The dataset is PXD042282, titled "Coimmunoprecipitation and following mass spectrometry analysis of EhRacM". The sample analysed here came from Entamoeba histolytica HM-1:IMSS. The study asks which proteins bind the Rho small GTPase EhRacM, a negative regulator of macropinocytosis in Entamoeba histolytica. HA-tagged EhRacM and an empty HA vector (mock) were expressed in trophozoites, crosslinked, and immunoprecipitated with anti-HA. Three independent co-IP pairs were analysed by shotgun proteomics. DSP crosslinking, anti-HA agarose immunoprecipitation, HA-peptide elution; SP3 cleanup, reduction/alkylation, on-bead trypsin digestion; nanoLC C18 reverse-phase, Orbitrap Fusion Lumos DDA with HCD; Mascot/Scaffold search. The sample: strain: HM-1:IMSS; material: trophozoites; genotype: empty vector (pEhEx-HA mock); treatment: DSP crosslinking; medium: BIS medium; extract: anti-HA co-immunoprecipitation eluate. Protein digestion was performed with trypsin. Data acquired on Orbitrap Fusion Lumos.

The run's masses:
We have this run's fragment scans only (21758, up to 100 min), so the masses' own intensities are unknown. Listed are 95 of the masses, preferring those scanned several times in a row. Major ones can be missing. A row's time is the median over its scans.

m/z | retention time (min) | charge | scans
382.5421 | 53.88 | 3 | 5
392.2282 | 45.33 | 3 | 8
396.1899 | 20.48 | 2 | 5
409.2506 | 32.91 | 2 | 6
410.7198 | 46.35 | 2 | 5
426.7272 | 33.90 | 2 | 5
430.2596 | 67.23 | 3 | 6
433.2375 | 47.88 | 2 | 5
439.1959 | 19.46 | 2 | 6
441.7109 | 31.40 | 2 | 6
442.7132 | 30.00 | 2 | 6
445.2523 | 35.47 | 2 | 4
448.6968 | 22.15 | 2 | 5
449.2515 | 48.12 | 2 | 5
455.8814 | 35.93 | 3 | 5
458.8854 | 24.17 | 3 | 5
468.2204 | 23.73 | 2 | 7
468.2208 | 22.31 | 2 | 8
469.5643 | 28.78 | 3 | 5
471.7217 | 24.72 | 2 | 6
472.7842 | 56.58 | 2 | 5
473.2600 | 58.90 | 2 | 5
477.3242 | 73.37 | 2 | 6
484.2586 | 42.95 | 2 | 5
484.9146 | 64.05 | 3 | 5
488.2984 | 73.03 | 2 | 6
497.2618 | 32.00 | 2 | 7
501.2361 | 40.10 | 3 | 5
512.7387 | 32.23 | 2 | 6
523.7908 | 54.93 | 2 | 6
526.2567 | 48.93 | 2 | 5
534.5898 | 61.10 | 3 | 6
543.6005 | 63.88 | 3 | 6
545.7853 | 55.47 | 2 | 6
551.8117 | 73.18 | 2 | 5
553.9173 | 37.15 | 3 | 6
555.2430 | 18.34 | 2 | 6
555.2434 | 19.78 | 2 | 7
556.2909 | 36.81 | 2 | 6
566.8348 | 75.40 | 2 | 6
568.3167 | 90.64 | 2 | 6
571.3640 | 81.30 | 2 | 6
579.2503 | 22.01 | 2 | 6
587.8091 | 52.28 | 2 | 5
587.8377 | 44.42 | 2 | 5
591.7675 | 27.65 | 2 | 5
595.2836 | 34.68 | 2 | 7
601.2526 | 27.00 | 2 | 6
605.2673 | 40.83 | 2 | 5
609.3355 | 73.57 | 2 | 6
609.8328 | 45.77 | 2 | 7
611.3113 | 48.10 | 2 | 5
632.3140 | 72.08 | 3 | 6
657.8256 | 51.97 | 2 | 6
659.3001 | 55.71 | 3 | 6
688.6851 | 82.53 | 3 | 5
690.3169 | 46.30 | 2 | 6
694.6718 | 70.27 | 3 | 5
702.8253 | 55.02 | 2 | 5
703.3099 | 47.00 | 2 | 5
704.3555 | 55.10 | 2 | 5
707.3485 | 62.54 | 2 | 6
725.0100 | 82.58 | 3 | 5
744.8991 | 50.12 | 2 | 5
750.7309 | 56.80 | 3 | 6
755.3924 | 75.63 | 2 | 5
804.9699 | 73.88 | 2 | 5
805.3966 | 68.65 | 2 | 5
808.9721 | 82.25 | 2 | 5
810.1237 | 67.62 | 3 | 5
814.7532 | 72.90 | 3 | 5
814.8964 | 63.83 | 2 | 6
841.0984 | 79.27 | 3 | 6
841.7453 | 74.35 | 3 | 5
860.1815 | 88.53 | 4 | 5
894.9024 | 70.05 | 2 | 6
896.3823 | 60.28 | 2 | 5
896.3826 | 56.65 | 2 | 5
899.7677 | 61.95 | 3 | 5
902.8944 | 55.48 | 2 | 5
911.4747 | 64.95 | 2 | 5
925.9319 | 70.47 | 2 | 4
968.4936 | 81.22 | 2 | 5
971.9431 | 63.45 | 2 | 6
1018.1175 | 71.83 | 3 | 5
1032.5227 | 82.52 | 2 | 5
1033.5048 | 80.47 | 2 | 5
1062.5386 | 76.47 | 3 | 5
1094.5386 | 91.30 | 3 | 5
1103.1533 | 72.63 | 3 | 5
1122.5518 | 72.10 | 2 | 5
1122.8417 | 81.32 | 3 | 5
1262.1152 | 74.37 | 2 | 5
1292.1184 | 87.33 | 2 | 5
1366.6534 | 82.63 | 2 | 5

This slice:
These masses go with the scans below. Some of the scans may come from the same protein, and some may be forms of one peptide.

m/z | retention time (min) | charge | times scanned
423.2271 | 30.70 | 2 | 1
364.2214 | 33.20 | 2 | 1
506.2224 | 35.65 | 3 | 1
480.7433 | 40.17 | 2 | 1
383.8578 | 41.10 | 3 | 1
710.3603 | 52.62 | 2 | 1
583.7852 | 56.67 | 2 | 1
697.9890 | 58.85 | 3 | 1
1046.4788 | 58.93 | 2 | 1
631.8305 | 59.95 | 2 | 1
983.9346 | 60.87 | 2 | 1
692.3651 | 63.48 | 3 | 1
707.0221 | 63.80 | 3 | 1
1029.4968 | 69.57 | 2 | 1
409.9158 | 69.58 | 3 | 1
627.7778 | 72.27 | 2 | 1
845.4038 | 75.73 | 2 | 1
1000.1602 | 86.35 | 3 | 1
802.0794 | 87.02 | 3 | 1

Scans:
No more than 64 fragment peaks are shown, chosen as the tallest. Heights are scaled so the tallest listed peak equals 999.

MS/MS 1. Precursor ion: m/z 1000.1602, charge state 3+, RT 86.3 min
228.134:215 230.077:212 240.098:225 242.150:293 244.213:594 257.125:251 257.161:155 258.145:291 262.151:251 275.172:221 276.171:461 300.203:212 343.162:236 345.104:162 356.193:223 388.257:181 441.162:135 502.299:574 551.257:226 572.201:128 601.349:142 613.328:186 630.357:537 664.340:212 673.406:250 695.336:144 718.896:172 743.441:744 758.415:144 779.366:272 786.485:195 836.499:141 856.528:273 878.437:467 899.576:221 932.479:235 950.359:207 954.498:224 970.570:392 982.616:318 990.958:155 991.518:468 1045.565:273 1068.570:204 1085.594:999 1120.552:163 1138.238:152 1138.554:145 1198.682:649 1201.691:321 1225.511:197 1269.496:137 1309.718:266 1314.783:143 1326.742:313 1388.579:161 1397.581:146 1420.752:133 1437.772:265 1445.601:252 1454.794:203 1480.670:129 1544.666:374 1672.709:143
Sequence: FKPSFSM[+15.9949]GPDDYGVQQLDNLLQNLQK
Reliability: 0.99
Protein: non-specific serine/threonine protein kinase (EHI_044190, C4M791)
Ion assignments:
228.134 215 int(VQ)
230.077 212 int(DN)
240.098 225 ?
242.150 293 int(QL)
244.213 594 ?
257.125 251 int(QQ)
257.161 155 y2-H2O
258.145 291 y2-NH3
262.151 251 ?
275.172 221 y2
276.171 461 b2
300.203 212 ?
343.162 236 int(LDN)
345.104 162 ?
356.193 223 b3-NH3
388.257 181 y3
441.162 135 ?
502.299 574 y4
551.257 226 ?
572.201 128 ?
601.349 142 ?
613.328 186 y5-NH3
630.357 537 y5
664.340 212 ?
673.406 250 ?
695.336 144 ?
718.896 172 y12-H2O²⁺
743.441 744 y6
758.415 144 ?
779.366 272 ?
786.485 195 ?
836.499 141 ?
856.528 273 y7
878.437 467 ?
899.576 221 ?
932.479 235 ?
950.359 207 ?
954.498 224 ?
970.570 392 y8
982.616 318 ?
990.958 155 ?
991.518 468 ?
1045.565 273 ?
1068.570 204 y9-NH3
1085.594 999 y9
1120.552 163 ?
1138.238 152 ?
1138.554 145 ?
1198.682 649 y10
1201.691 321 ?
1225.511 197 b11
1269.496 137 ?
1309.718 266 y11-NH3
1314.783 143 ?
1326.742 313 y11
1388.579 161 b12
1397.581 146 ?
1420.752 133 ?
1437.772 265 y12-NH3
1445.601 252 b13
1454.794 203 y12
1480.670 129 b14-CH4SO
1544.666 374 b14
1672.709 143 b15

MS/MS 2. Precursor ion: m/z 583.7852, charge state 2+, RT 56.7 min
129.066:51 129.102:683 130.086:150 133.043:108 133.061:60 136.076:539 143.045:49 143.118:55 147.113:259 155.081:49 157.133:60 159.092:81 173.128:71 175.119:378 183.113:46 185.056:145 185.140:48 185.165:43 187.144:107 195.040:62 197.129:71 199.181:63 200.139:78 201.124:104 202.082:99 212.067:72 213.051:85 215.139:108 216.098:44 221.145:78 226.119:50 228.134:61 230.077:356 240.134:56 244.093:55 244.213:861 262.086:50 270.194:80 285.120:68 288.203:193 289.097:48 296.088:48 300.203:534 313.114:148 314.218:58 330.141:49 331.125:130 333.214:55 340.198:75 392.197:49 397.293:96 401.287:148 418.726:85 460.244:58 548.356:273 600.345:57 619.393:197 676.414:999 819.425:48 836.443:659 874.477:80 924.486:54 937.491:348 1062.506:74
Sequence: DNTC[+57.0215]GAFIIR
Reliability: 0.99
Protein: Peptidase C1A papain C-terminal domain-containing protein (EHI_127030, C4LWX8)
Ion assignments:
129.066 51 int(GA)
129.102 683 ?
130.086 150 ?
133.043 108 immonium C(cam)
133.061 60 ?
136.076 539 ?
143.045 49 ?
143.118 55 ?
147.113 259 ?
155.081 49 ?
157.133 60 ?
159.092 81 ?
173.128 71 ?
175.119 378 y1
183.113 46 ?
185.056 145 ?
185.140 48 ?
185.165 43 ?
187.144 107 ?
195.040 62 ?
197.129 71 ?
199.181 63 ?
200.139 78 ?
201.124 104 ?
202.082 99 a2
212.067 72 b2-H2O
213.051 85 b2-NH3
215.139 108 ?
216.098 44 int(NT)
221.145 78 ?
226.119 50 ?
228.134 61 ?
230.077 356 b2
240.134 56 ?
244.093 55 ?
244.213 861 ?
262.086 50 int(TC[+57.0215])
270.194 80 y2-H2O
285.120 68 ?
288.203 193 y2
289.097 48 int(C[+57.0215]GA)
296.088 48 ?
300.203 534 ?
313.114 148 b3-H2O
314.218 58 ?
330.141 49 ?
331.125 130 b3
333.214 55 ?
340.198 75 ?
392.197 49 ?
397.293 96 ?
401.287 148 y3
418.726 85 y7²⁺
460.244 58 y8-H2O²⁺
548.356 273 y4
600.345 57 ?
619.393 197 y5
676.414 999 y6
819.425 48 y7-NH3
836.443 659 y7
874.477 80 ?
924.486 54 ?
937.491 348 y8
1062.506 74 ?

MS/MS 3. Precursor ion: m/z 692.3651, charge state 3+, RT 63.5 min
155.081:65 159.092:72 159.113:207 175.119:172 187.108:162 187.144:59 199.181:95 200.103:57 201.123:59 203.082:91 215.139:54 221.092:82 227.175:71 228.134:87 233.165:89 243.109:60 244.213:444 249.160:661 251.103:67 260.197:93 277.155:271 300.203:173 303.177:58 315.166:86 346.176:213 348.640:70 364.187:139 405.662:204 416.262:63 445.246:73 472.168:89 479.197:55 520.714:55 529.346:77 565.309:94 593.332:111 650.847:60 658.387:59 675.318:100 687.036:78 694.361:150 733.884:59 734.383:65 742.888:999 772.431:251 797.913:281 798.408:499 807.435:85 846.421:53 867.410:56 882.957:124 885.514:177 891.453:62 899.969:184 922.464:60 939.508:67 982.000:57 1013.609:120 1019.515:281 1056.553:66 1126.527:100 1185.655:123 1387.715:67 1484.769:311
Sequence: LYSVQPSDGDKINELLQR
Reliability: 0.99
Protein: non-specific serine/threonine protein kinase (EHI_044190, C4M791)
Ion assignments:
155.081 65 ?
159.092 72 ?
159.113 207 int(SV-CO)
175.119 172 y1
187.108 162 int(SV)
187.144 59 ?
199.181 95 int(LL-CO)
200.103 57 ?
201.123 59 ?
203.082 91 ?
215.139 54 ?
221.092 82 ?
227.175 71 int(LL)
228.134 87 int(VQ)
233.165 89 ?
243.109 60 ?
244.213 444 ?
249.160 661 a2
251.103 67 int(YS)
260.197 93 ?
277.155 271 b2
300.203 173 ?
303.177 58 y2
315.166 86 int(SVQ)
346.176 213 b3-H2O
348.640 70 ?
364.187 139 b3
405.662 204 ?
416.262 63 y3
445.246 73 b4-H2O
472.168 89 int(PSDGD)
479.197 55 ?
520.714 55 ?
529.346 77 y4
565.309 94 ?
593.332 111 y10²⁺
650.847 60 y11²⁺
658.387 59 y5
675.318 100 ?
687.036 78 ?
694.361 150 y12²⁺
733.884 59 y13-H2O²⁺
734.383 65 y13-H2O²⁺+i
742.888 999 y13²⁺
772.431 251 y6
797.913 281 y14-H2O²⁺
798.408 499 y14-NH3²⁺
807.435 85 ?
846.421 53 ?
867.410 56 ?
882.957 124 ?
885.514 177 y7
891.453 62 y16-NH3²⁺
899.969 184 y16²⁺
922.464 60 ?
939.508 67 ?
982.000 57 ?
1013.609 120 y8
1019.515 281 ?
1056.553 66 ?
1126.527 100 ?
1185.655 123 y10
1387.715 67 y12
1484.769 311 y13

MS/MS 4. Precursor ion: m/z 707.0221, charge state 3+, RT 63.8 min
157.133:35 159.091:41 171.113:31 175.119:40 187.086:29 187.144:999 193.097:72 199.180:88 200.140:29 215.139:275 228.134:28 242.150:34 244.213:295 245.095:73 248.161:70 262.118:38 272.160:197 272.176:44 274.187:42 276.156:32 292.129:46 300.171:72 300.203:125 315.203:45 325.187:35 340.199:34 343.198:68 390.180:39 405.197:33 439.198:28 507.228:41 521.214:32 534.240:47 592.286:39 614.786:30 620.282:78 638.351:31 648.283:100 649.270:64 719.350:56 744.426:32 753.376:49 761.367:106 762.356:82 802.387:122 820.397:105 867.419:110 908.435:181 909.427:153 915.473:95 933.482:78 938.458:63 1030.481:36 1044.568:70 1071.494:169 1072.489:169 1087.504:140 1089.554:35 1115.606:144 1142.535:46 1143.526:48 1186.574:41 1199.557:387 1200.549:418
Sequence: YGYHVVTIVGYNDNYITK
Reliability: 0.99
Protein: Peptidase C1A papain C-terminal domain-containing protein (EHI_127030, C4LWX8)
Ion assignments:
157.133 35 ?
159.091 41 ?
171.113 31 ?
175.119 40 ?
187.086 29 ?
187.144 999 ?
193.097 72 a2
199.180 88 ?
200.140 29 ?
215.139 275 ?
228.134 28 ?
242.150 34 ?
244.213 295 ?
245.095 73 ?
248.161 70 y2
262.118 38 ?
272.160 197 ?
272.176 44 ?
274.187 42 ?
276.156 32 ?
292.129 46 ?
300.171 72 ?
300.203 125 ?
315.203 45 ?
325.187 35 ?
340.199 34 ?
343.198 68 ?
390.180 39 ?
405.197 33 ?
439.198 28 ?
507.228 41 y8-NH3²⁺
521.214 32 b4
534.240 47 ?
592.286 39 a5
614.786 30 ?
620.282 78 b5
638.351 31 y5
648.283 100 ?
649.270 64 ?
719.350 56 b6
744.426 32 ?
753.376 49 y6
761.367 106 ?
762.356 82 ?
802.387 122 b7-H2O
820.397 105 b7
867.419 110 y7
908.435 181 ?
909.427 153 ?
915.473 95 b8-H2O
933.482 78 b8
938.458 63 ?
1030.481 36 y8
1044.568 70 ?
1071.494 169 ?
1072.489 169 ?
1087.504 140 y9
1089.554 35 ?
1115.606 144 ?
1142.535 46 ?
1143.526 48 ?
1186.574 41 y10
1199.557 387 ?
1200.549 418 ?
Likely interfering peptide: TLGAYFINEEEK [z=2] - 215.139 = b2 | 272.160 = b3 | 276.156 = y2 | 343.198 = b4 | 405.197 = y3 | 534.240 = y4 | 648.283 = y5 | 761.367 = y6 | 908.435 = y7 | 1071.494 = y8 | 1142.535 = y9 | 1199.557 = y10

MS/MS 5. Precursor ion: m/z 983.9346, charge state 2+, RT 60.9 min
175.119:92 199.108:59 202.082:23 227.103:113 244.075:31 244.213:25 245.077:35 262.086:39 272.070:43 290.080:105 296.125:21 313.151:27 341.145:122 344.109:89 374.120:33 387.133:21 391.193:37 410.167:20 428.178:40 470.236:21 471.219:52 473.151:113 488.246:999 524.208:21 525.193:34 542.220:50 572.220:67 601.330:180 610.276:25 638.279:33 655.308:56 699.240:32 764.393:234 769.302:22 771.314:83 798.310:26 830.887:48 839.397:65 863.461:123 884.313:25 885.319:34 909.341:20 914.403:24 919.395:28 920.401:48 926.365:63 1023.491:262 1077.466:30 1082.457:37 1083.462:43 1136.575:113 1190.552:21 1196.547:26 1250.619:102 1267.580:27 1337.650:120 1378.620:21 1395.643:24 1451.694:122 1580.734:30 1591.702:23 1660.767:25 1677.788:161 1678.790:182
Sequence: EC[+57.0215]PENSNLC[+57.0215]VYIPSER
Reliability: 0.99
Protein: Peptidase C1A papain C-terminal domain-containing protein (EHI_127030, C4LWX8)
Ion assignments:
175.119 92 y1
199.108 59 int(PE-CO)
202.082 23 int(NS)
227.103 113 int(PE)
244.075 31 ?
244.213 25 ?
245.077 35 ?
262.086 39 a2
272.070 43 b2-H2O
290.080 105 b2
296.125 21 ?
313.151 27 ?
341.145 122 int(PEN)
344.109 89 ?
374.120 33 ?
387.133 21 b3
391.193 37 y3
410.167 20 ?
428.178 40 int(PENS)
470.236 21 y4-H2O
471.219 52 y4-NH3
473.151 113 ?
488.246 999 y4
524.208 21 ?
525.193 34 ?
542.220 50 int(PENSN)
572.220 67 ?
601.330 180 y5
610.276 25 ?
638.279 33 ?
655.308 56 int(PENSNL)
699.240 32 b6-H2O
764.393 234 y6
769.302 22 ?
771.314 83 ?
798.310 26 ?
830.887 48 y14-NH3²⁺
839.397 65 y14²⁺
863.461 123 y7
884.313 25 ?
885.319 34 ?
909.341 20 ?
914.403 24 ?
919.395 28 ?
920.401 48 ?
926.365 63 b8-H2O
1023.491 262 y8
1077.466 30 ?
1082.457 37 ?
1083.462 43 ?
1136.575 113 y9
1190.552 21 ?
1196.547 26 ?
1250.619 102 y10
1267.580 27 ?
1337.650 120 y11
1378.620 21 ?
1395.643 24 ?
1451.694 122 y12
1580.734 30 y13
1591.702 23 ?
1660.767 25 y14-NH3
1677.788 161 y14
1678.790 182 y14+i

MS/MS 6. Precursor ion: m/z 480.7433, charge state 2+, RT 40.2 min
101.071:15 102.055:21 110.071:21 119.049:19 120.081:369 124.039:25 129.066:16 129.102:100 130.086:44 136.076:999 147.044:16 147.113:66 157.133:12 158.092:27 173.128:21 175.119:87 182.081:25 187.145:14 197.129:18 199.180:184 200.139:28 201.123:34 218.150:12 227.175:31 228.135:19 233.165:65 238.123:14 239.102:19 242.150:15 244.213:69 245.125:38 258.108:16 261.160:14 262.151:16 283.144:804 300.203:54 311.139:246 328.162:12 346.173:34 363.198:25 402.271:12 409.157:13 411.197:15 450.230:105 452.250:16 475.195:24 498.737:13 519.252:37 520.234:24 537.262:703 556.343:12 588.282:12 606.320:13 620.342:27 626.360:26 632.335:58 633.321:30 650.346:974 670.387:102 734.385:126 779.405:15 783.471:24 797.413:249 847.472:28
Sequence: YFISSTSR
Reliability: 0.99
Protein: Peptidase C1A papain C-terminal domain-containing protein (EHI_127030, C4LWX8)
Ion assignments:
101.071 15 ?
102.055 21 ?
110.071 21 ?
119.049 19 ?
120.081 369 immonium F
124.039 25 ?
129.066 16 ?
129.102 100 ?
130.086 44 ?
136.076 999 immonium Y
147.044 16 ?
147.113 66 ?
157.133 12 ?
158.092 27 y1-NH3
173.128 21 int(IS-CO)
175.119 87 y1
182.081 25 ?
187.145 14 ?
197.129 18 ?
199.180 184 ?
200.139 28 ?
201.123 34 int(IS)
218.150 12 ?
227.175 31 ?
228.135 19 ?
233.165 65 int(FI-CO)
238.123 14 ?
239.102 19 ?
242.150 15 ?
244.213 69 ?
245.125 38 y2-NH3
258.108 16 ?
261.160 14 int(FI)
262.151 16 y2
283.144 804 a2
300.203 54 ?
311.139 246 b2
328.162 12 ?
346.173 34 y3-NH3
363.198 25 y3
402.271 12 ?
409.157 13 ?
411.197 15 ?
450.230 105 y4
452.250 16 ?
475.195 24 ?
498.737 13 ?
519.252 37 y5-H2O
520.234 24 y5-NH3
537.262 703 y5
556.343 12 ?
588.282 12 ?
606.320 13 ?
620.342 27 ?
626.360 26 ?
632.335 58 y6-H2O
633.321 30 y6-NH3
650.346 974 y6
670.387 102 ?
734.385 126 ?
779.405 15 y7-H2O
783.471 24 ?
797.413 249 y7
847.472 28 ?

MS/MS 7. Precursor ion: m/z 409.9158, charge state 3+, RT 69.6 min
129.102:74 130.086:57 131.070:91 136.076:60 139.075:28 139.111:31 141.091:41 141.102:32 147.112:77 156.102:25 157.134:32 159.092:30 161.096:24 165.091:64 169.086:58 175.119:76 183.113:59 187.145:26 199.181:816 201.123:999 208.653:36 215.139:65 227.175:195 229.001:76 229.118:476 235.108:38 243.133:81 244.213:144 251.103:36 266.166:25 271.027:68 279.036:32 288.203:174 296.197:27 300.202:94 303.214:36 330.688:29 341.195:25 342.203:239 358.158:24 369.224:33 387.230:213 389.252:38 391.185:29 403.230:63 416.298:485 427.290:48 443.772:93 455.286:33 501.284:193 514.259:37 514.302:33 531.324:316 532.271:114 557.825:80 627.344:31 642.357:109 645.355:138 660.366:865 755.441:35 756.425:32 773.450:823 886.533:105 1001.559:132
Sequence: LLDIIEDLRK
Reliability: 0.99
Protein: WD domain containing protein (EHI_107780, B1N4G3)
Ion assignments:
129.102 74 y1-H2O
130.086 57 y1-NH3
131.070 91 ?
136.076 60 ?
139.075 28 ?
139.111 31 ?
141.091 41 ?
141.102 32 ?
147.112 77 y1
156.102 25 ?
157.134 32 ?
159.092 30 ?
161.096 24 ?
165.091 64 ?
169.086 58 ?
175.119 76 ?
183.113 59 ?
187.145 26 ?
199.181 816 a2
201.123 999 int(LD-CO)
208.653 36 y3²⁺
215.139 65 int(IE-CO)
227.175 195 b2
229.001 76 ?
229.118 476 int(LD)
235.108 38 ?
243.133 81 int(IE)
244.213 144 ?
251.103 36 ?
266.166 25 y4²⁺
271.027 68 ?
279.036 32 ?
288.203 174 ?
296.197 27 ?
300.202 94 ?
303.214 36 y2
330.688 29 y5²⁺
341.195 25 ?
342.203 239 b3
358.158 24 int(IED)
369.224 33 ?
387.230 213 y6²⁺
389.252 38 ?
391.185 29 ?
403.230 63 ?
416.298 485 y3
427.290 48 a4
443.772 93 y7²⁺
455.286 33 b4
501.284 193 y8²⁺
514.259 37 int(EDLR)
514.302 33 y4-NH3
531.324 316 y4
532.271 114 ?
557.825 80 y9²⁺
627.344 31 ?
642.357 109 y5-H2O
645.355 138 ?
660.366 865 y5
755.441 35 y6-H2O
756.425 32 y6-NH3
773.450 823 y6
886.533 105 y7
1001.559 132 y8

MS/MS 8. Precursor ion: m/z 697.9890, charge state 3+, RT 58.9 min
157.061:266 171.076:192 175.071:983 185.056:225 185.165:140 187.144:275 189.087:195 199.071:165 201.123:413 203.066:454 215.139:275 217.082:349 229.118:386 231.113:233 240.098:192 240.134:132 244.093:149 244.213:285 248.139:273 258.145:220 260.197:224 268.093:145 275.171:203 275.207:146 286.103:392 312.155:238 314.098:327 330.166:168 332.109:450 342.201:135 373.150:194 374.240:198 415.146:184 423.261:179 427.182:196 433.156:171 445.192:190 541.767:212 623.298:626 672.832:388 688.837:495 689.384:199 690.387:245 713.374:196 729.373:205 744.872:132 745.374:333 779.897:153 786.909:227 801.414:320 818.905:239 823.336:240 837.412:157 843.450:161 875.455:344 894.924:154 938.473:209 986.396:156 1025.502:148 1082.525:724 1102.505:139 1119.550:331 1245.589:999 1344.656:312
Sequence: DSTDDTLVYGSHSYQYLK
Reliability: 0.99
Protein: Peptidase C1A papain C-terminal domain-containing protein (EHI_127030, C4LWX8)
Ion assignments:
157.061 266 ?
171.076 192 int(ST-H2O)
175.071 983 a2
185.056 225 b2-H2O
185.165 140 ?
187.144 275 int(TL-CO)
189.087 195 int(ST)
199.071 165 int(TD-H2O)
201.123 413 ?
203.066 454 b2
215.139 275 int(TL)
217.082 349 int(TD)
229.118 386 ?
231.113 233 ?
240.098 192 ?
240.134 132 ?
244.093 149 ?
244.213 285 ?
248.139 273 ?
258.145 220 ?
260.197 224 y2
268.093 145 ?
275.171 203 ?
275.207 146 ?
286.103 392 b3-H2O
312.155 238 int(DTL-H2O)
314.098 327 int(TDD-H2O)
330.166 168 int(DTL)
332.109 450 int(TDD)
342.201 135 ?
373.150 194 ?
374.240 198 ?
415.146 184 ?
423.261 179 y3
427.182 196 ?
433.156 171 int(TDDT)
445.192 190 int(DDTL)
541.767 212 y9²⁺
623.298 626 y10²⁺
672.832 388 y11²⁺
688.837 495 ?
689.384 199 ?
690.387 245 ?
713.374 196 ?
729.373 205 y12²⁺
744.872 132 ?
745.374 333 ?
779.897 153 y13²⁺
786.909 227 ?
801.414 320 y6
818.905 239 ?
823.336 240 ?
837.412 157 y14²⁺
843.450 161 ?
875.455 344 ?
894.924 154 y15²⁺
938.473 209 y7
986.396 156 ?
1025.502 148 y8
1082.525 724 y9
1102.505 139 ?
1119.550 331 ?
1245.589 999 y10
1344.656 312 y11

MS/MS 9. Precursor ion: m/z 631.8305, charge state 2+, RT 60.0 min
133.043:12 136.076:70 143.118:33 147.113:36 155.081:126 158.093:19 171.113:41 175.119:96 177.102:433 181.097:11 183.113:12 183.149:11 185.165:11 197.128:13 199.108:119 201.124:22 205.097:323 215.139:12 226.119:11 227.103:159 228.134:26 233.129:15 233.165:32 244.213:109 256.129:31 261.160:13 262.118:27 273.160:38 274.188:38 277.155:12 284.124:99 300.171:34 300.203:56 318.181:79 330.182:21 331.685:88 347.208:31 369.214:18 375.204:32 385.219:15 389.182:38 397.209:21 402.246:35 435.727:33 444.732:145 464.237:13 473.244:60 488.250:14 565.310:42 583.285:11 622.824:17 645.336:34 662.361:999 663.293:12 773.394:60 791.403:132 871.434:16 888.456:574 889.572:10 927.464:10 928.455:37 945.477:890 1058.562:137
Sequence: GFLGPEPYQVR
Reliability: 0.99
Protein: Peptidase C1A papain C-terminal domain-containing protein (EHI_127030, C4LWX8)
Ion assignments:
133.043 12 ?
136.076 70 immonium Y
143.118 33 int(LG-CO)
147.113 36 ?
155.081 126 int(GP)
158.093 19 y1-NH3
171.113 41 int(LG)
175.119 96 y1
177.102 433 a2
181.097 11 ?
183.113 12 ?
183.149 11 ?
185.165 11 ?
197.128 13 ?
199.108 119 int(PE-CO)
201.124 22 ?
205.097 323 b2
215.139 12 ?
226.119 11 ?
227.103 159 int(PE)
228.134 26 int(QV)
233.129 15 ?
233.165 32 int(FL-CO)
244.213 109 ?
256.129 31 ?
261.160 13 int(FL)
262.118 27 ?
273.160 38 ?
274.188 38 y2
277.155 12 ?
284.124 99 int(GPE)
300.171 34 b3-H2O
300.203 56 ?
318.181 79 b3
330.182 21 ?
331.685 88 y5²⁺
347.208 31 a4
369.214 18 ?
375.204 32 b4
385.219 15 y3-NH3
389.182 38 int(PYQ)
397.209 21 int(LGPE)
402.246 35 y3
435.727 33 y7-H2O²⁺
444.732 145 y7²⁺
464.237 13 y8-H2O²⁺
473.244 60 y8²⁺
488.250 14 int(PYQV)
565.310 42 y4
583.285 11 b6-H2O
622.824 17 precursor-H2O²⁺
645.336 34 y5-NH3
662.361 999 y5
663.293 12 ?
773.394 60 y6-H2O
791.403 132 y6
871.434 16 y7-NH3
888.456 574 y7
889.572 10 ?
927.464 10 y8-H2O
928.455 37 y8-NH3
945.477 890 y8
1058.562 137 y9

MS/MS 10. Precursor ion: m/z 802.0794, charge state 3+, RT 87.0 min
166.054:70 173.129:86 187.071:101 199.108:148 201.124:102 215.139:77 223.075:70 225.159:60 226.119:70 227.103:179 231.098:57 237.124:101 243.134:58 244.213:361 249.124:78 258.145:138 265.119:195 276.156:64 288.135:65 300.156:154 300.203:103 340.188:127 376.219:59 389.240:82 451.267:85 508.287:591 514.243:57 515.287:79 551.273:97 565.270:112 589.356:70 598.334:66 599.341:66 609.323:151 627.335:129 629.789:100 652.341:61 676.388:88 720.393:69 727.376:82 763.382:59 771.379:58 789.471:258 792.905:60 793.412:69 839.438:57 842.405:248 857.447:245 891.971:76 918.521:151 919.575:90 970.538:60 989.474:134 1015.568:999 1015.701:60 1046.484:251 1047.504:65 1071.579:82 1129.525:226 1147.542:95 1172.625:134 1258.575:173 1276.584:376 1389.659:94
Sequence: SLLHFEDFGTEIPELSSIIEK
Reliability: 0.99
Protein: non-specific serine/threonine protein kinase (EHI_044190, C4M791)
Ion assignments:
166.054 70 ?
173.129 86 a2
187.071 101 ?
199.108 148 int(PE-CO)
201.124 102 b2
215.139 77 int(EI-CO)
223.075 70 ?
225.159 60 ?
226.119 70 ?
227.103 179 int(PE)
231.098 57 int(TE)
237.124 101 ?
243.134 58 int(EI)
244.213 361 ?
249.124 78 ?
258.145 138 y2-H2O
265.119 195 ?
276.156 64 y2
288.135 65 ?
300.156 154 ?
300.203 103 ?
340.188 127 int(EIP)
376.219 59 ?
389.240 82 y3
451.267 85 b4
508.287 591 y9²⁺
514.243 57 ?
515.287 79 ?
551.273 97 ?
565.270 112 b10-H2O²⁺
589.356 70 y5
598.334 66 b5
599.341 66 ?
609.323 151 ?
627.335 129 int(PELSSI)
629.789 100 b11-H2O²⁺
652.341 61 ?
676.388 88 y6
720.393 69 ?
727.376 82 b6
763.382 59 ?
771.379 58 ?
789.471 258 y7
792.905 60 ?
793.412 69 ?
839.438 57 y15²⁺
842.405 248 b7
857.447 245 ?
891.971 76 ?
918.521 151 y8
919.575 90 ?
970.538 60 ?
989.474 134 b8
1015.568 999 y9
1015.701 60 ?
1046.484 251 ?
1047.504 65 ?
1071.579 82 ?
1129.525 226 b10-H2O
1147.542 95 b10
1172.625 134 ?
1258.575 173 b11-H2O
1276.584 376 b11
1389.659 94 b12

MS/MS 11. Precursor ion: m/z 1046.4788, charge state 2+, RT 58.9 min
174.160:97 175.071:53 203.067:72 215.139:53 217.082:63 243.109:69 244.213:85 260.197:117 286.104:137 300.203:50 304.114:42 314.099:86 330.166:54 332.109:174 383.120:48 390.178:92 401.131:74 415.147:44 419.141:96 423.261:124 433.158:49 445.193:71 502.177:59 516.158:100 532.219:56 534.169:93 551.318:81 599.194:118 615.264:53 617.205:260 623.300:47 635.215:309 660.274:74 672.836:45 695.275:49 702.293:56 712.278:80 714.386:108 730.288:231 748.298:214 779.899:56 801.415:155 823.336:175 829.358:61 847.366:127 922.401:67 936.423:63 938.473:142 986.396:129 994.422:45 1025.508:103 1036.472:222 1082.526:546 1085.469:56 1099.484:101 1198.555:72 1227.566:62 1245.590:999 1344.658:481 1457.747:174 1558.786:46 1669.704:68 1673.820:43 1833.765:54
The same neutral mass as scan 8, at another charge and at about the same time. Shared peaks include scan 8's y7, y8, y9, y10, y10²⁺, y11, y11²⁺ and y13²⁺.
Sequence: DSTDDTLVYGSHSYQYLK
Reliability: 0.99
Protein: Peptidase C1A papain C-terminal domain-containing protein (EHI_127030, C4LWX8)
Ion assignments:
174.160 97 ?
175.071 53 a2
203.067 72 b2
215.139 53 int(TL)
217.082 63 int(TD)
243.109 69 ?
244.213 85 ?
260.197 117 y2
286.104 137 b3-H2O
300.203 50 ?
304.114 42 b3
314.099 86 int(TDD-H2O)
330.166 54 int(DTL)
332.109 174 int(TDD)
383.120 48 ?
390.178 92 ?
401.131 74 b4-H2O
415.147 44 ?
419.141 96 b4
423.261 124 y3
433.158 49 int(TDDT)
445.193 71 int(DDTL)
502.177 59 ?
516.158 100 b5-H2O
532.219 56 ?
534.169 93 b5
551.318 81 y4
599.194 118 ?
615.264 53 ?
617.205 260 b6-H2O
623.300 47 y10²⁺
635.215 309 b6
660.274 74 ?
672.836 45 y11²⁺
695.275 49 ?
702.293 56 ?
712.278 80 ?
714.386 108 y5
730.288 231 b7-H2O
748.298 214 b7
779.899 56 y13²⁺
801.415 155 y6
823.336 175 ?
829.358 61 b8-H2O
847.366 127 b8
922.401 67 ?
936.423 63 ?
938.473 142 y7
986.396 129 ?
994.422 45 ?
1025.508 103 y8
1036.472 222 ?
1082.526 546 y9
1085.469 56 ?
1099.484 101 ?
1198.555 72 ?
1227.566 62 ?
1245.590 999 y10
1344.658 481 y11
1457.747 174 y12
1558.786 46 y13
1669.704 68 b15
1673.820 43 y14
1833.765 54 ?

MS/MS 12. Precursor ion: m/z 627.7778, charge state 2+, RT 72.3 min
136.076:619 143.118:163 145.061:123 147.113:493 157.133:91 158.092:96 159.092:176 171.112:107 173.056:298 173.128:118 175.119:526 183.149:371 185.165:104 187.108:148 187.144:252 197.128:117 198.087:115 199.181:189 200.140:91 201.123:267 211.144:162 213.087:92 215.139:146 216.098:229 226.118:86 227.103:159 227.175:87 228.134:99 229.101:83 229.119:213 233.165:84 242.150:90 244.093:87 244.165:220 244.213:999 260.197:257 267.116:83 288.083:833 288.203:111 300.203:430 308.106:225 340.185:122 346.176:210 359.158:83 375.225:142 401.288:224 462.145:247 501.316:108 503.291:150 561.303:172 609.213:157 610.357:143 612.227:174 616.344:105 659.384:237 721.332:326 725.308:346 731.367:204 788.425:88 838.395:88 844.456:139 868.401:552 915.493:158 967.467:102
Sequence: DGDVFC[+57.0215]WDIK
Reliability: 0.99
Protein: non-specific serine/threonine protein kinase (EHI_044190, C4M791)
Ion assignments:
136.076 619 ?
143.118 163 ?
145.061 123 a2
147.113 493 y1
157.133 91 ?
158.092 96 ?
159.092 176 immonium W
171.112 107 ?
173.056 298 b2
173.128 118 ?
175.119 526 ?
183.149 371 ?
185.165 104 ?
187.108 148 ?
187.144 252 ?
197.128 117 ?
198.087 115 ?
199.181 189 ?
200.140 91 ?
201.123 267 ?
211.144 162 ?
213.087 92 ?
215.139 146 ?
216.098 229 ?
226.118 86 ?
227.103 159 ?
227.175 87 ?
228.134 99 ?
229.101 83 ?
229.119 213 ?
233.165 84 ?
242.150 90 ?
244.093 87 ?
244.165 220 ?
244.213 999 ?
260.197 257 y2
267.116 83 ?
288.083 833 b3
288.203 111 ?
300.203 430 ?
308.106 225 ?
340.185 122 ?
346.176 210 ?
359.158 83 ?
375.225 142 y3
401.288 224 ?
462.145 247 int(C[+57.0215]WD)
501.316 108 ?
503.291 150 ?
561.303 172 y4
609.213 157 int(FC[+57.0215]WD)
610.357 143 ?
612.227 174 ?
616.344 105 ?
659.384 237 ?
721.332 326 y5
725.308 346 ?
731.367 204 ?
788.425 88 ?
838.395 88 ?
844.456 139 ?
868.401 552 y6
915.493 158 ?
967.467 102 y7
Likely interfering peptide: HTDEELIQALDDVNIR [z=3] - 175.119 = y1 | 288.203 = y2 | 501.316 = y4 | 612.227 = b5 | 616.344 = y5 | 725.308 = b6 | 731.367 = y6 | 838.395 = b7 | 844.456 = y7 | 915.493 = y8

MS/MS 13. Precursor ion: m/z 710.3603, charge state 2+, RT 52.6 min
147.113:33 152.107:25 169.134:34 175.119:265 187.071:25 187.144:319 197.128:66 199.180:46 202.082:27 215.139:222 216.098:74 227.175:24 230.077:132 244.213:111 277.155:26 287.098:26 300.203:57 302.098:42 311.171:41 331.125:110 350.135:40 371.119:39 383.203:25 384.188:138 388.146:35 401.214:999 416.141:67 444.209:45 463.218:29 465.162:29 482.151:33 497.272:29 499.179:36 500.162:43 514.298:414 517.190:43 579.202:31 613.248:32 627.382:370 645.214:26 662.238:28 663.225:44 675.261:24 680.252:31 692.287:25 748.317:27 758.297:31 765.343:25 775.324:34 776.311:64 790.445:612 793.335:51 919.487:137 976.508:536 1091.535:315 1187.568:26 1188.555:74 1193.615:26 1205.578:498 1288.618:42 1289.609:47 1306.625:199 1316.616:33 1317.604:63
Sequence: ITNDGEYIIPER
Reliability: 0.99
Protein: Peptidase C1A papain C-terminal domain-containing protein (EHI_127030, C4LWX8)
Ion assignments:
147.113 33 ?
152.107 25 ?
169.134 34 ?
175.119 265 y1
187.071 25 int(GE)
187.144 319 a2
197.128 66 b2-H2O
199.180 46 int(II-CO)
202.082 27 int(ND-CO)
215.139 222 b2
216.098 74 int(TN)
227.175 24 int(II)
230.077 132 int(ND)
244.213 111 ?
277.155 26 int(YI)
287.098 26 int(NDG)
300.203 57 ?
302.098 42 int(DGE)
311.171 41 b3-H2O
331.125 110 int(TND)
350.135 40 int(GEY)
371.119 39 ?
383.203 25 y3-H2O
384.188 138 y3-NH3
388.146 35 int(TNDG)
401.214 999 y3
416.141 67 int(NDGE)
444.209 45 b4
463.218 29 int(GEYI)
465.162 29 int(DGEY)
482.151 33 ?
497.272 29 y4-NH3
499.179 36 ?
500.162 43 ?
514.298 414 y4
517.190 43 ?
579.202 31 ?
613.248 32 b6-NH3
627.382 370 y5
645.214 26 ?
662.238 28 ?
663.225 44 ?
675.261 24 ?
680.252 31 ?
692.287 25 ?
748.317 27 ?
758.297 31 ?
765.343 25 a7
775.324 34 b7-H2O
776.311 64 b7-NH3
790.445 612 y6
793.335 51 b7
919.487 137 y7
976.508 536 y8
1091.535 315 y9
1187.568 26 y10-H2O
1188.555 74 y10-NH3
1193.615 26 ?
1205.578 498 y10
1288.618 42 y11-H2O
1289.609 47 y11-NH3
1306.625 199 y11
1316.616 33 ?
1317.604 63 ?

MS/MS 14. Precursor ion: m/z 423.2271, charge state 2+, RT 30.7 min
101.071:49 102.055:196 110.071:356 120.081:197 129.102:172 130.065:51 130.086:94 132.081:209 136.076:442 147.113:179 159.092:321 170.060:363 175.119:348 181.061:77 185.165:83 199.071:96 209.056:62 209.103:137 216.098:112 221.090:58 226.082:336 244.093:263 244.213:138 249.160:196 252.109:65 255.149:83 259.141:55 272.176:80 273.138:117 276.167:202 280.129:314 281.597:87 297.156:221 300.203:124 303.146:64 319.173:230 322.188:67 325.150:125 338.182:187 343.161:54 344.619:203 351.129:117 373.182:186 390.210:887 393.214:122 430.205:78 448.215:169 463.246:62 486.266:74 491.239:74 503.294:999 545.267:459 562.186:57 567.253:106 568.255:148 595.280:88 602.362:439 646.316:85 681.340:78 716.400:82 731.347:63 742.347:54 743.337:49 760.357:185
Sequence: ENVLNTR
Reliability: 0.99
Protein: Peptidase C1A papain C-terminal domain-containing protein (EHI_127030, C4LWX8)
Ion assignments:
101.071 49 ?
102.055 196 a1
110.071 356 ?
120.081 197 ?
129.102 172 ?
130.065 51 ?
130.086 94 ?
132.081 209 ?
136.076 442 ?
147.113 179 ?
159.092 321 ?
170.060 363 ?
175.119 348 y1
181.061 77 ?
185.165 83 ?
199.071 96 ?
209.056 62 ?
209.103 137 ?
216.098 112 a2
221.090 58 ?
226.082 336 b2-H2O
244.093 263 b2
244.213 138 ?
249.160 196 ?
252.109 65 ?
255.149 83 ?
259.141 55 y2-NH3
272.176 80 ?
273.138 117 ?
276.167 202 y2
280.129 314 ?
281.597 87 ?
297.156 221 ?
300.203 124 ?
303.146 64 ?
319.173 230 ?
322.188 67 ?
325.150 125 b3-H2O
338.182 187 ?
343.161 54 b3
344.619 203 ?
351.129 117 ?
373.182 186 y3-NH3
390.210 887 y3
393.214 122 ?
430.205 78 ?
448.215 169 ?
463.246 62 ?
486.266 74 y4-NH3
491.239 74 ?
503.294 999 y4
545.267 459 ?
562.186 57 ?
567.253 106 ?
568.255 148 ?
595.280 88 ?
602.362 439 y5
646.316 85 ?
681.340 78 ?
716.400 82 y6
731.347 63 ?
742.347 54 ?
743.337 49 ?
760.357 185 ?

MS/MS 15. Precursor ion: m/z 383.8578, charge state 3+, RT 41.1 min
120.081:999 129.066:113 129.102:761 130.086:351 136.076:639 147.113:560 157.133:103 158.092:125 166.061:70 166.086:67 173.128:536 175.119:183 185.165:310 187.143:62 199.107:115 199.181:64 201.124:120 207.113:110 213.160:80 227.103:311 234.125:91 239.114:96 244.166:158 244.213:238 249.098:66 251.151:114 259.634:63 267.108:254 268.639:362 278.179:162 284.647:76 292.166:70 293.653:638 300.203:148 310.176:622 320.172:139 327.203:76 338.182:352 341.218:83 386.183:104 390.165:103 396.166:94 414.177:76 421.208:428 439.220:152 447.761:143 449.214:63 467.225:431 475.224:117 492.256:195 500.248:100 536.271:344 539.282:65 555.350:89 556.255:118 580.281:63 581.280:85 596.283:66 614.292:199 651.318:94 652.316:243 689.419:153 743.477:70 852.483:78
Sequence: SIHEFPEYK
Reliability: 0.99
Protein: Peptidase C1A papain C-terminal domain-containing protein (EHI_127030, C4LWX8)
Ion assignments:
120.081 999 immonium F
129.066 113 ?
129.102 761 y1-H2O
130.086 351 y1-NH3
136.076 639 immonium Y
147.113 560 y1
157.133 103 ?
158.092 125 ?
166.061 70 ?
166.086 67 ?
173.128 536 a2
175.119 183 ?
185.165 310 ?
187.143 62 ?
199.107 115 int(PE-CO)
199.181 64 ?
201.124 120 b2
207.113 110 ?
213.160 80 ?
227.103 311 int(PE)
234.125 91 ?
239.114 96 int(HE-CO)
244.166 158 ?
244.213 238 ?
249.098 66 int(HE-H2O)
251.151 114 int(IH)
259.634 63 y4-H2O²⁺
267.108 254 int(HE)
268.639 362 y4²⁺
278.179 162 ?
284.647 76 ?
292.166 70 y2-H2O
293.653 638 ?
300.203 148 ?
310.176 622 y2
320.172 139 b3-H2O
327.203 76 ?
338.182 352 b3
341.218 83 ?
386.183 104 ?
390.165 103 int(PEY)
396.166 94 int(HEF-H2O)
414.177 76 int(HEF)
421.208 428 y3-H2O
439.220 152 y3
447.761 143 ?
449.214 63 b4-H2O
467.225 431 b4
475.224 117 y7²⁺
492.256 195 ?
500.248 100 ?
536.271 344 y4
539.282 65 ?
555.350 89 ?
556.255 118 ?
580.281 63 ?
581.280 85 ?
596.283 66 b5-H2O
614.292 199 b5
651.318 94 ?
652.316 243 ?
689.419 153 ?
743.477 70 ?
852.483 78 ?

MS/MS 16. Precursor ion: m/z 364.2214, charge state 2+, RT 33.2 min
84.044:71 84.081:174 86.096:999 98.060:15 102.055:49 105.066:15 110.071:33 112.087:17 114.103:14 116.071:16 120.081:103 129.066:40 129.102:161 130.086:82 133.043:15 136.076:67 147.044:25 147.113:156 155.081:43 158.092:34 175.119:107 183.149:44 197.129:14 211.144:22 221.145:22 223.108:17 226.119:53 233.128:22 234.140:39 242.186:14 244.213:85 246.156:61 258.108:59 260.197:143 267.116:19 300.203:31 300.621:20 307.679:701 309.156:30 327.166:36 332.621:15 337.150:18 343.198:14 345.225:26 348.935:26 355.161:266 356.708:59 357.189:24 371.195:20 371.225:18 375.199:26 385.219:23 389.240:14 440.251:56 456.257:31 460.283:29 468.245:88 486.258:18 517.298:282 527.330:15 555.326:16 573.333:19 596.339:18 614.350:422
Sequence: IPGAEIK
Reliability: 0.99
Protein: Peptidase C1A papain C-terminal domain-containing protein (EHI_127030, C4LWX8)
Ion assignments:
84.044 71 immonium E-H2O
84.081 174 immonium K-NH3
86.096 999 immonium L/I
98.060 15 ?
102.055 49 immonium E
105.066 15 ?
110.071 33 ?
112.087 17 ?
114.103 14 ?
116.071 16 ?
120.081 103 ?
129.066 40 int(GA)
129.102 161 y1-H2O
130.086 82 y1-NH3
133.043 15 ?
136.076 67 ?
147.044 25 ?
147.113 156 y1
155.081 43 int(PG)
158.092 34 ?
175.119 107 ?
183.149 44 a2
197.129 14 ?
211.144 22 b2
221.145 22 ?
223.108 17 ?
226.119 53 int(PGA)
233.128 22 ?
234.140 39 ?
242.186 14 y2-H2O
244.213 85 ?
246.156 61 ?
258.108 59 int(GAE)
260.197 143 y2
267.116 19 ?
300.203 31 ?
300.621 20 ?
307.679 701 y6²⁺
309.156 30 ?
327.166 36 ?
332.621 15 ?
337.150 18 ?
343.198 14 ?
345.225 26 ?
348.935 26 ?
355.161 266 int(PGAE)
356.708 59 ?
357.189 24 ?
371.195 20 int(GAEI)
371.225 18 y3-H2O
375.199 26 ?
385.219 23 ?
389.240 14 y3
440.251 56 a5
456.257 31 ?
460.283 29 ?
468.245 88 b5
486.258 18 ?
517.298 282 y5
527.330 15 ?
555.326 16 ?
573.333 19 ?
596.339 18 y6-H2O
614.350 422 y6

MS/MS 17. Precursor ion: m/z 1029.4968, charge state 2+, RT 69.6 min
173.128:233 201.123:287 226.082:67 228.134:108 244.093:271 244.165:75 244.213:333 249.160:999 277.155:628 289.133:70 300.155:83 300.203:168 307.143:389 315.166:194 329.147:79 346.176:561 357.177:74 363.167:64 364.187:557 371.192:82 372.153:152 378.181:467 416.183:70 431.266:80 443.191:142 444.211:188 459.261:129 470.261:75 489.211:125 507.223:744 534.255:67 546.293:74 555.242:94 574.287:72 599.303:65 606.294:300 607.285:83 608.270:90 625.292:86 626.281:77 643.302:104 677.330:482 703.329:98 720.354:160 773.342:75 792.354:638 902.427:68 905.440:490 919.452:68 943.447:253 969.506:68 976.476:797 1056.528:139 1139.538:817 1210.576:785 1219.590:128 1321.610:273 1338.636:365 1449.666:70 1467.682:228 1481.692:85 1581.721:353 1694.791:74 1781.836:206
Sequence: YISLNEQAYAIDAVEAC[+57.0215]K
Reliability: 0.99
Protein: Peptidase C1A papain C-terminal domain-containing protein (EHI_127030, C4LWX8)
Ion assignments:
173.128 233 int(IS-CO)
201.123 287 int(IS)
226.082 67 int(NE-H2O)
228.134 108 int(LN)
244.093 271 int(NE)
244.165 75 ?
244.213 333 ?
249.160 999 a2
277.155 628 b2
289.133 70 y2-H2O
300.155 83 int(AID)
300.203 168 ?
307.143 389 y2
315.166 194 int(SLN)
329.147 79 int(EQA)
346.176 561 b3-H2O
357.177 74 int(LNE)
363.167 64 int(QAY)
364.187 557 b3
371.192 82 int(AIDA)
372.153 152 int(NEQ)
378.181 467 y3
416.183 70 ?
431.266 80 ?
443.191 142 int(NEQA)
444.211 188 int(SLNE)
459.261 129 b4-H2O
470.261 75 ?
489.211 125 y4-H2O
507.223 744 y4
534.255 67 ?
546.293 74 ?
555.242 94 ?
574.287 72 b5-NH3
599.303 65 ?
606.294 300 y5
607.285 83 ?
608.270 90 ?
625.292 86 ?
626.281 77 ?
643.302 104 ?
677.330 482 y6
703.329 98 b6-NH3
720.354 160 b6
773.342 75 ?
792.354 638 y7
902.427 68 b8-NH3
905.440 490 y8
919.452 68 b8
943.447 253 ?
969.506 68 ?
976.476 797 y9
1056.528 139 ?
1139.538 817 y10
1210.576 785 y11
1219.590 128 ?
1321.610 273 y12-NH3
1338.636 365 y12
1449.666 70 y13-H2O
1467.682 228 y13
1481.692 85 ?
1581.721 353 y14
1694.791 74 y15
1781.836 206 y16

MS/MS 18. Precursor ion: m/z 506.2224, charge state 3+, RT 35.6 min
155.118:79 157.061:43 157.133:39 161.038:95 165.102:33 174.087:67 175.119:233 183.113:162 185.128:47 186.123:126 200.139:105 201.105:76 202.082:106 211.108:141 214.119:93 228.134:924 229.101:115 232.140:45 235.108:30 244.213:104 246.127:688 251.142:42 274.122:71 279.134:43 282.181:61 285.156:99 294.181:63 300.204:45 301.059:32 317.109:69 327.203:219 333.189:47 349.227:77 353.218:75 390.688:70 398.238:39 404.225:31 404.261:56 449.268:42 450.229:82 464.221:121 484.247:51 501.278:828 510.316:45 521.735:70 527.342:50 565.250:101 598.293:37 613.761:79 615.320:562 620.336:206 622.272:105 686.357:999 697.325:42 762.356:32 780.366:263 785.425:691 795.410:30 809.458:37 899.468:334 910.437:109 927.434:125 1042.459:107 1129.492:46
Sequence: C[+57.0215]INSDFC[+57.0215]DTTKR
Reliability: 0.99
Protein: Peptidase C1A papain C-terminal domain-containing protein (EHI_127030, C4LWX8)
Ion assignments:
155.118 79 ?
157.061 43 ?
157.133 39 ?
161.038 95 ?
165.102 33 ?
174.087 67 ?
175.119 233 y1
183.113 162 ?
185.128 47 ?
186.123 126 ?
200.139 105 ?
201.105 76 ?
202.082 106 ?
211.108 141 ?
214.119 93 ?
228.134 924 ?
229.101 115 ?
232.140 45 ?
235.108 30 ?
244.213 104 ?
246.127 688 a2
251.142 42 ?
274.122 71 b2
279.134 43 ?
282.181 61 ?
285.156 99 ?
294.181 63 ?
300.204 45 ?
301.059 32 ?
317.109 69 int(NSD)
327.203 219 ?
333.189 47 ?
349.227 77 ?
353.218 75 ?
390.688 70 y6²⁺
398.238 39 ?
404.225 31 ?
404.261 56 y3
449.268 42 ?
450.229 82 ?
464.221 121 y7²⁺
484.247 51 ?
501.278 828 ?
510.316 45 ?
521.735 70 y8²⁺
527.342 50 ?
565.250 101 y9²⁺
598.293 37 ?
613.761 79 y10-NH3²⁺
615.320 562 ?
620.336 206 y5
622.272 105 y10²⁺
686.357 999 ?
697.325 42 ?
762.356 32 y6-H2O
780.366 263 y6
785.425 691 ?
795.410 30 ?
809.458 37 ?
899.468 334 ?
910.437 109 ?
927.434 125 y7
1042.459 107 y8
1129.492 46 y9
Likely interfering peptide: INVANPATGR [z=2] - 228.134 = b2 | 232.140 = y2 | 327.203 = b3 | 333.189 = y3 | 398.238 = b4 | 404.225 = y4 | 501.278 = y5 | 615.320 = y6 | 686.357 = y7 | 785.425 = y8 | 899.468 = y9

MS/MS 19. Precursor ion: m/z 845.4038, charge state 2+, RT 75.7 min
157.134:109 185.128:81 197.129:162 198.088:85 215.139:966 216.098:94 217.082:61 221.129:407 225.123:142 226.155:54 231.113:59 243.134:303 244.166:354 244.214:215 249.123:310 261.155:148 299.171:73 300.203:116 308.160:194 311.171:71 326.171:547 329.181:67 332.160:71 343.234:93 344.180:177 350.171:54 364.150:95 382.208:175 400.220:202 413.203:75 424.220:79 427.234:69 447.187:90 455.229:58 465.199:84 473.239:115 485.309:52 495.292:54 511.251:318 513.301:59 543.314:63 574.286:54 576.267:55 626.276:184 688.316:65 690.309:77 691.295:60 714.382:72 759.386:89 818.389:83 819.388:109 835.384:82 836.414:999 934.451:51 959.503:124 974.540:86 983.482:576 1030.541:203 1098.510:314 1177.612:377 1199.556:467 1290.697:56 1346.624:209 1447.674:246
Sequence: EITFTDFPLDSYNK
Reliability: 0.99
Protein: Peptidase C1A papain C-terminal domain-containing protein (EHI_127030, C4LWX8)
Ion assignments:
157.134 109 ?
185.128 81 ?
197.129 162 ?
198.088 85 ?
215.139 966 a2
216.098 94 ?
217.082 61 int(TD)
221.129 407 int(TF-CO)
225.123 142 b2-H2O
226.155 54 ?
231.113 59 int(TF-H2O)
243.134 303 b2
244.166 354 ?
244.214 215 ?
249.123 310 int(TF)
261.155 148 y2
299.171 73 ?
300.203 116 ?
308.160 194 ?
311.171 71 ?
326.171 547 b3-H2O
329.181 67 ?
332.160 71 int(TFT-H2O)
343.234 93 ?
344.180 177 b3
350.171 54 int(TFT)
364.150 95 int(FTD)
382.208 175 ?
400.220 202 ?
413.203 75 int(PLDS)
424.220 79 y3
427.234 69 ?
447.187 90 ?
455.229 58 ?
465.199 84 int(TFTD)
473.239 115 b4-H2O
485.309 52 ?
495.292 54 ?
511.251 318 y4
513.301 59 ?
543.314 63 ?
574.286 54 b5-H2O
576.267 55 int(PLDSY)
626.276 184 y5
688.316 65 ?
690.309 77 int(PLDSYN)
691.295 60 ?
714.382 72 ?
759.386 89 ?
818.389 83 ?
819.388 109 y7-NH3
835.384 82 ?
836.414 999 y7
934.451 51 ?
959.503 124 ?
974.540 86 ?
983.482 576 y8
1030.541 203 ?
1098.510 314 y9
1177.612 377 ?
1199.556 467 y10
1290.697 56 ?
1346.624 209 y11
1447.674 246 y12
Likely interfering peptide: ALNTLFALSSEAEVPK [z=2] - 185.128 = b2 | 244.166 = y2 | 299.171 = b3 | 343.234 = y3 | 400.220 = b4 | 513.301 = b5 | 543.314 = y5 | 759.386 = y7 | 959.503 = y9 | 1030.541 = y10 | 1177.612 = y11 | 1290.697 = y12

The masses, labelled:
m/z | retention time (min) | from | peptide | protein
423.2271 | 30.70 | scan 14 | ENVLNTR | Peptidase C1A papain C-terminal domain-containing protein (C4LWX8)
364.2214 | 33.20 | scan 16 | IPGAEIK | Peptidase C1A papain C-terminal domain-containing protein (C4LWX8)
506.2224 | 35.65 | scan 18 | C[+57.0215]INSDFC[+57.0215]DTTKR | Peptidase C1A papain C-terminal domain-containing protein (C4LWX8)
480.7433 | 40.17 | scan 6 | YFISSTSR | Peptidase C1A papain C-terminal domain-containing protein (C4LWX8)
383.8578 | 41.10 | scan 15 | SIHEFPEYK | Peptidase C1A papain C-terminal domain-containing protein (C4LWX8)
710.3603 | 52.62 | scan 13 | ITNDGEYIIPER | Peptidase C1A papain C-terminal domain-containing protein (C4LWX8)
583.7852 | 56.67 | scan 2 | DNTC[+57.0215]GAFIIR | Peptidase C1A papain C-terminal domain-containing protein (C4LWX8)
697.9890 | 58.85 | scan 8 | DSTDDTLVYGSHSYQYLK | Peptidase C1A papain C-terminal domain-containing protein (C4LWX8)
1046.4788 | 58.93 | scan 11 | DSTDDTLVYGSHSYQYLK | Peptidase C1A papain C-terminal domain-containing protein (C4LWX8)
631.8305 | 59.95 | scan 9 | GFLGPEPYQVR | Peptidase C1A papain C-terminal domain-containing protein (C4LWX8)
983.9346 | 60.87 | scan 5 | EC[+57.0215]PENSNLC[+57.0215]VYIPSER | Peptidase C1A papain C-terminal domain-containing protein (C4LWX8)
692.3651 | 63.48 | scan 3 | LYSVQPSDGDKINELLQR | non-specific serine/threonine protein kinase (C4M791)
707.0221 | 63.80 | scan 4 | YGYHVVTIVGYNDNYITK | Peptidase C1A papain C-terminal domain-containing protein (C4LWX8)
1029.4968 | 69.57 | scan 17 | YISLNEQAYAIDAVEAC[+57.0215]K | Peptidase C1A papain C-terminal domain-containing protein (C4LWX8)
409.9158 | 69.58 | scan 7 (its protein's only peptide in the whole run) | LLDIIEDLRK | WD domain containing protein (B1N4G3) (rests on one peptide)
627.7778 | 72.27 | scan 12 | DGDVFC[+57.0215]WDIK | non-specific serine/threonine protein kinase (C4M791)
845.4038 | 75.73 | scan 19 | EITFTDFPLDSYNK | Peptidase C1A papain C-terminal domain-containing protein (C4LWX8)
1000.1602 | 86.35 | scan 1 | FKPSFSM[+15.9949]GPDDYGVQQLDNLLQNLQK | non-specific serine/threonine protein kinase (C4M791)
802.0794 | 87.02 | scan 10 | SLLHFEDFGTEIPELSSIIEK | non-specific serine/threonine protein kinase (C4M791)

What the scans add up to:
- Scans 1, 3, 10 and 12: 4 peptides of non-specific serine/threonine protein kinase (EHI_044190, C4M791). These scans cover residues 53-70, 1113-1122, 1128-1148 and 1154-1179 of its 1301 residues.
- Scans 2, 4, 5, 6, 8, 9, 11, 13, 14, 15, 16, 17, 18 and 19: 13 peptides of Peptidase C1A papain C-terminal domain-containing protein (EHI_127030, C4LWX8). These scans cover residues 73-90, 204-238, 243-288, 342-348, 355-374, 399-412 and 481-500 of its 503 residues.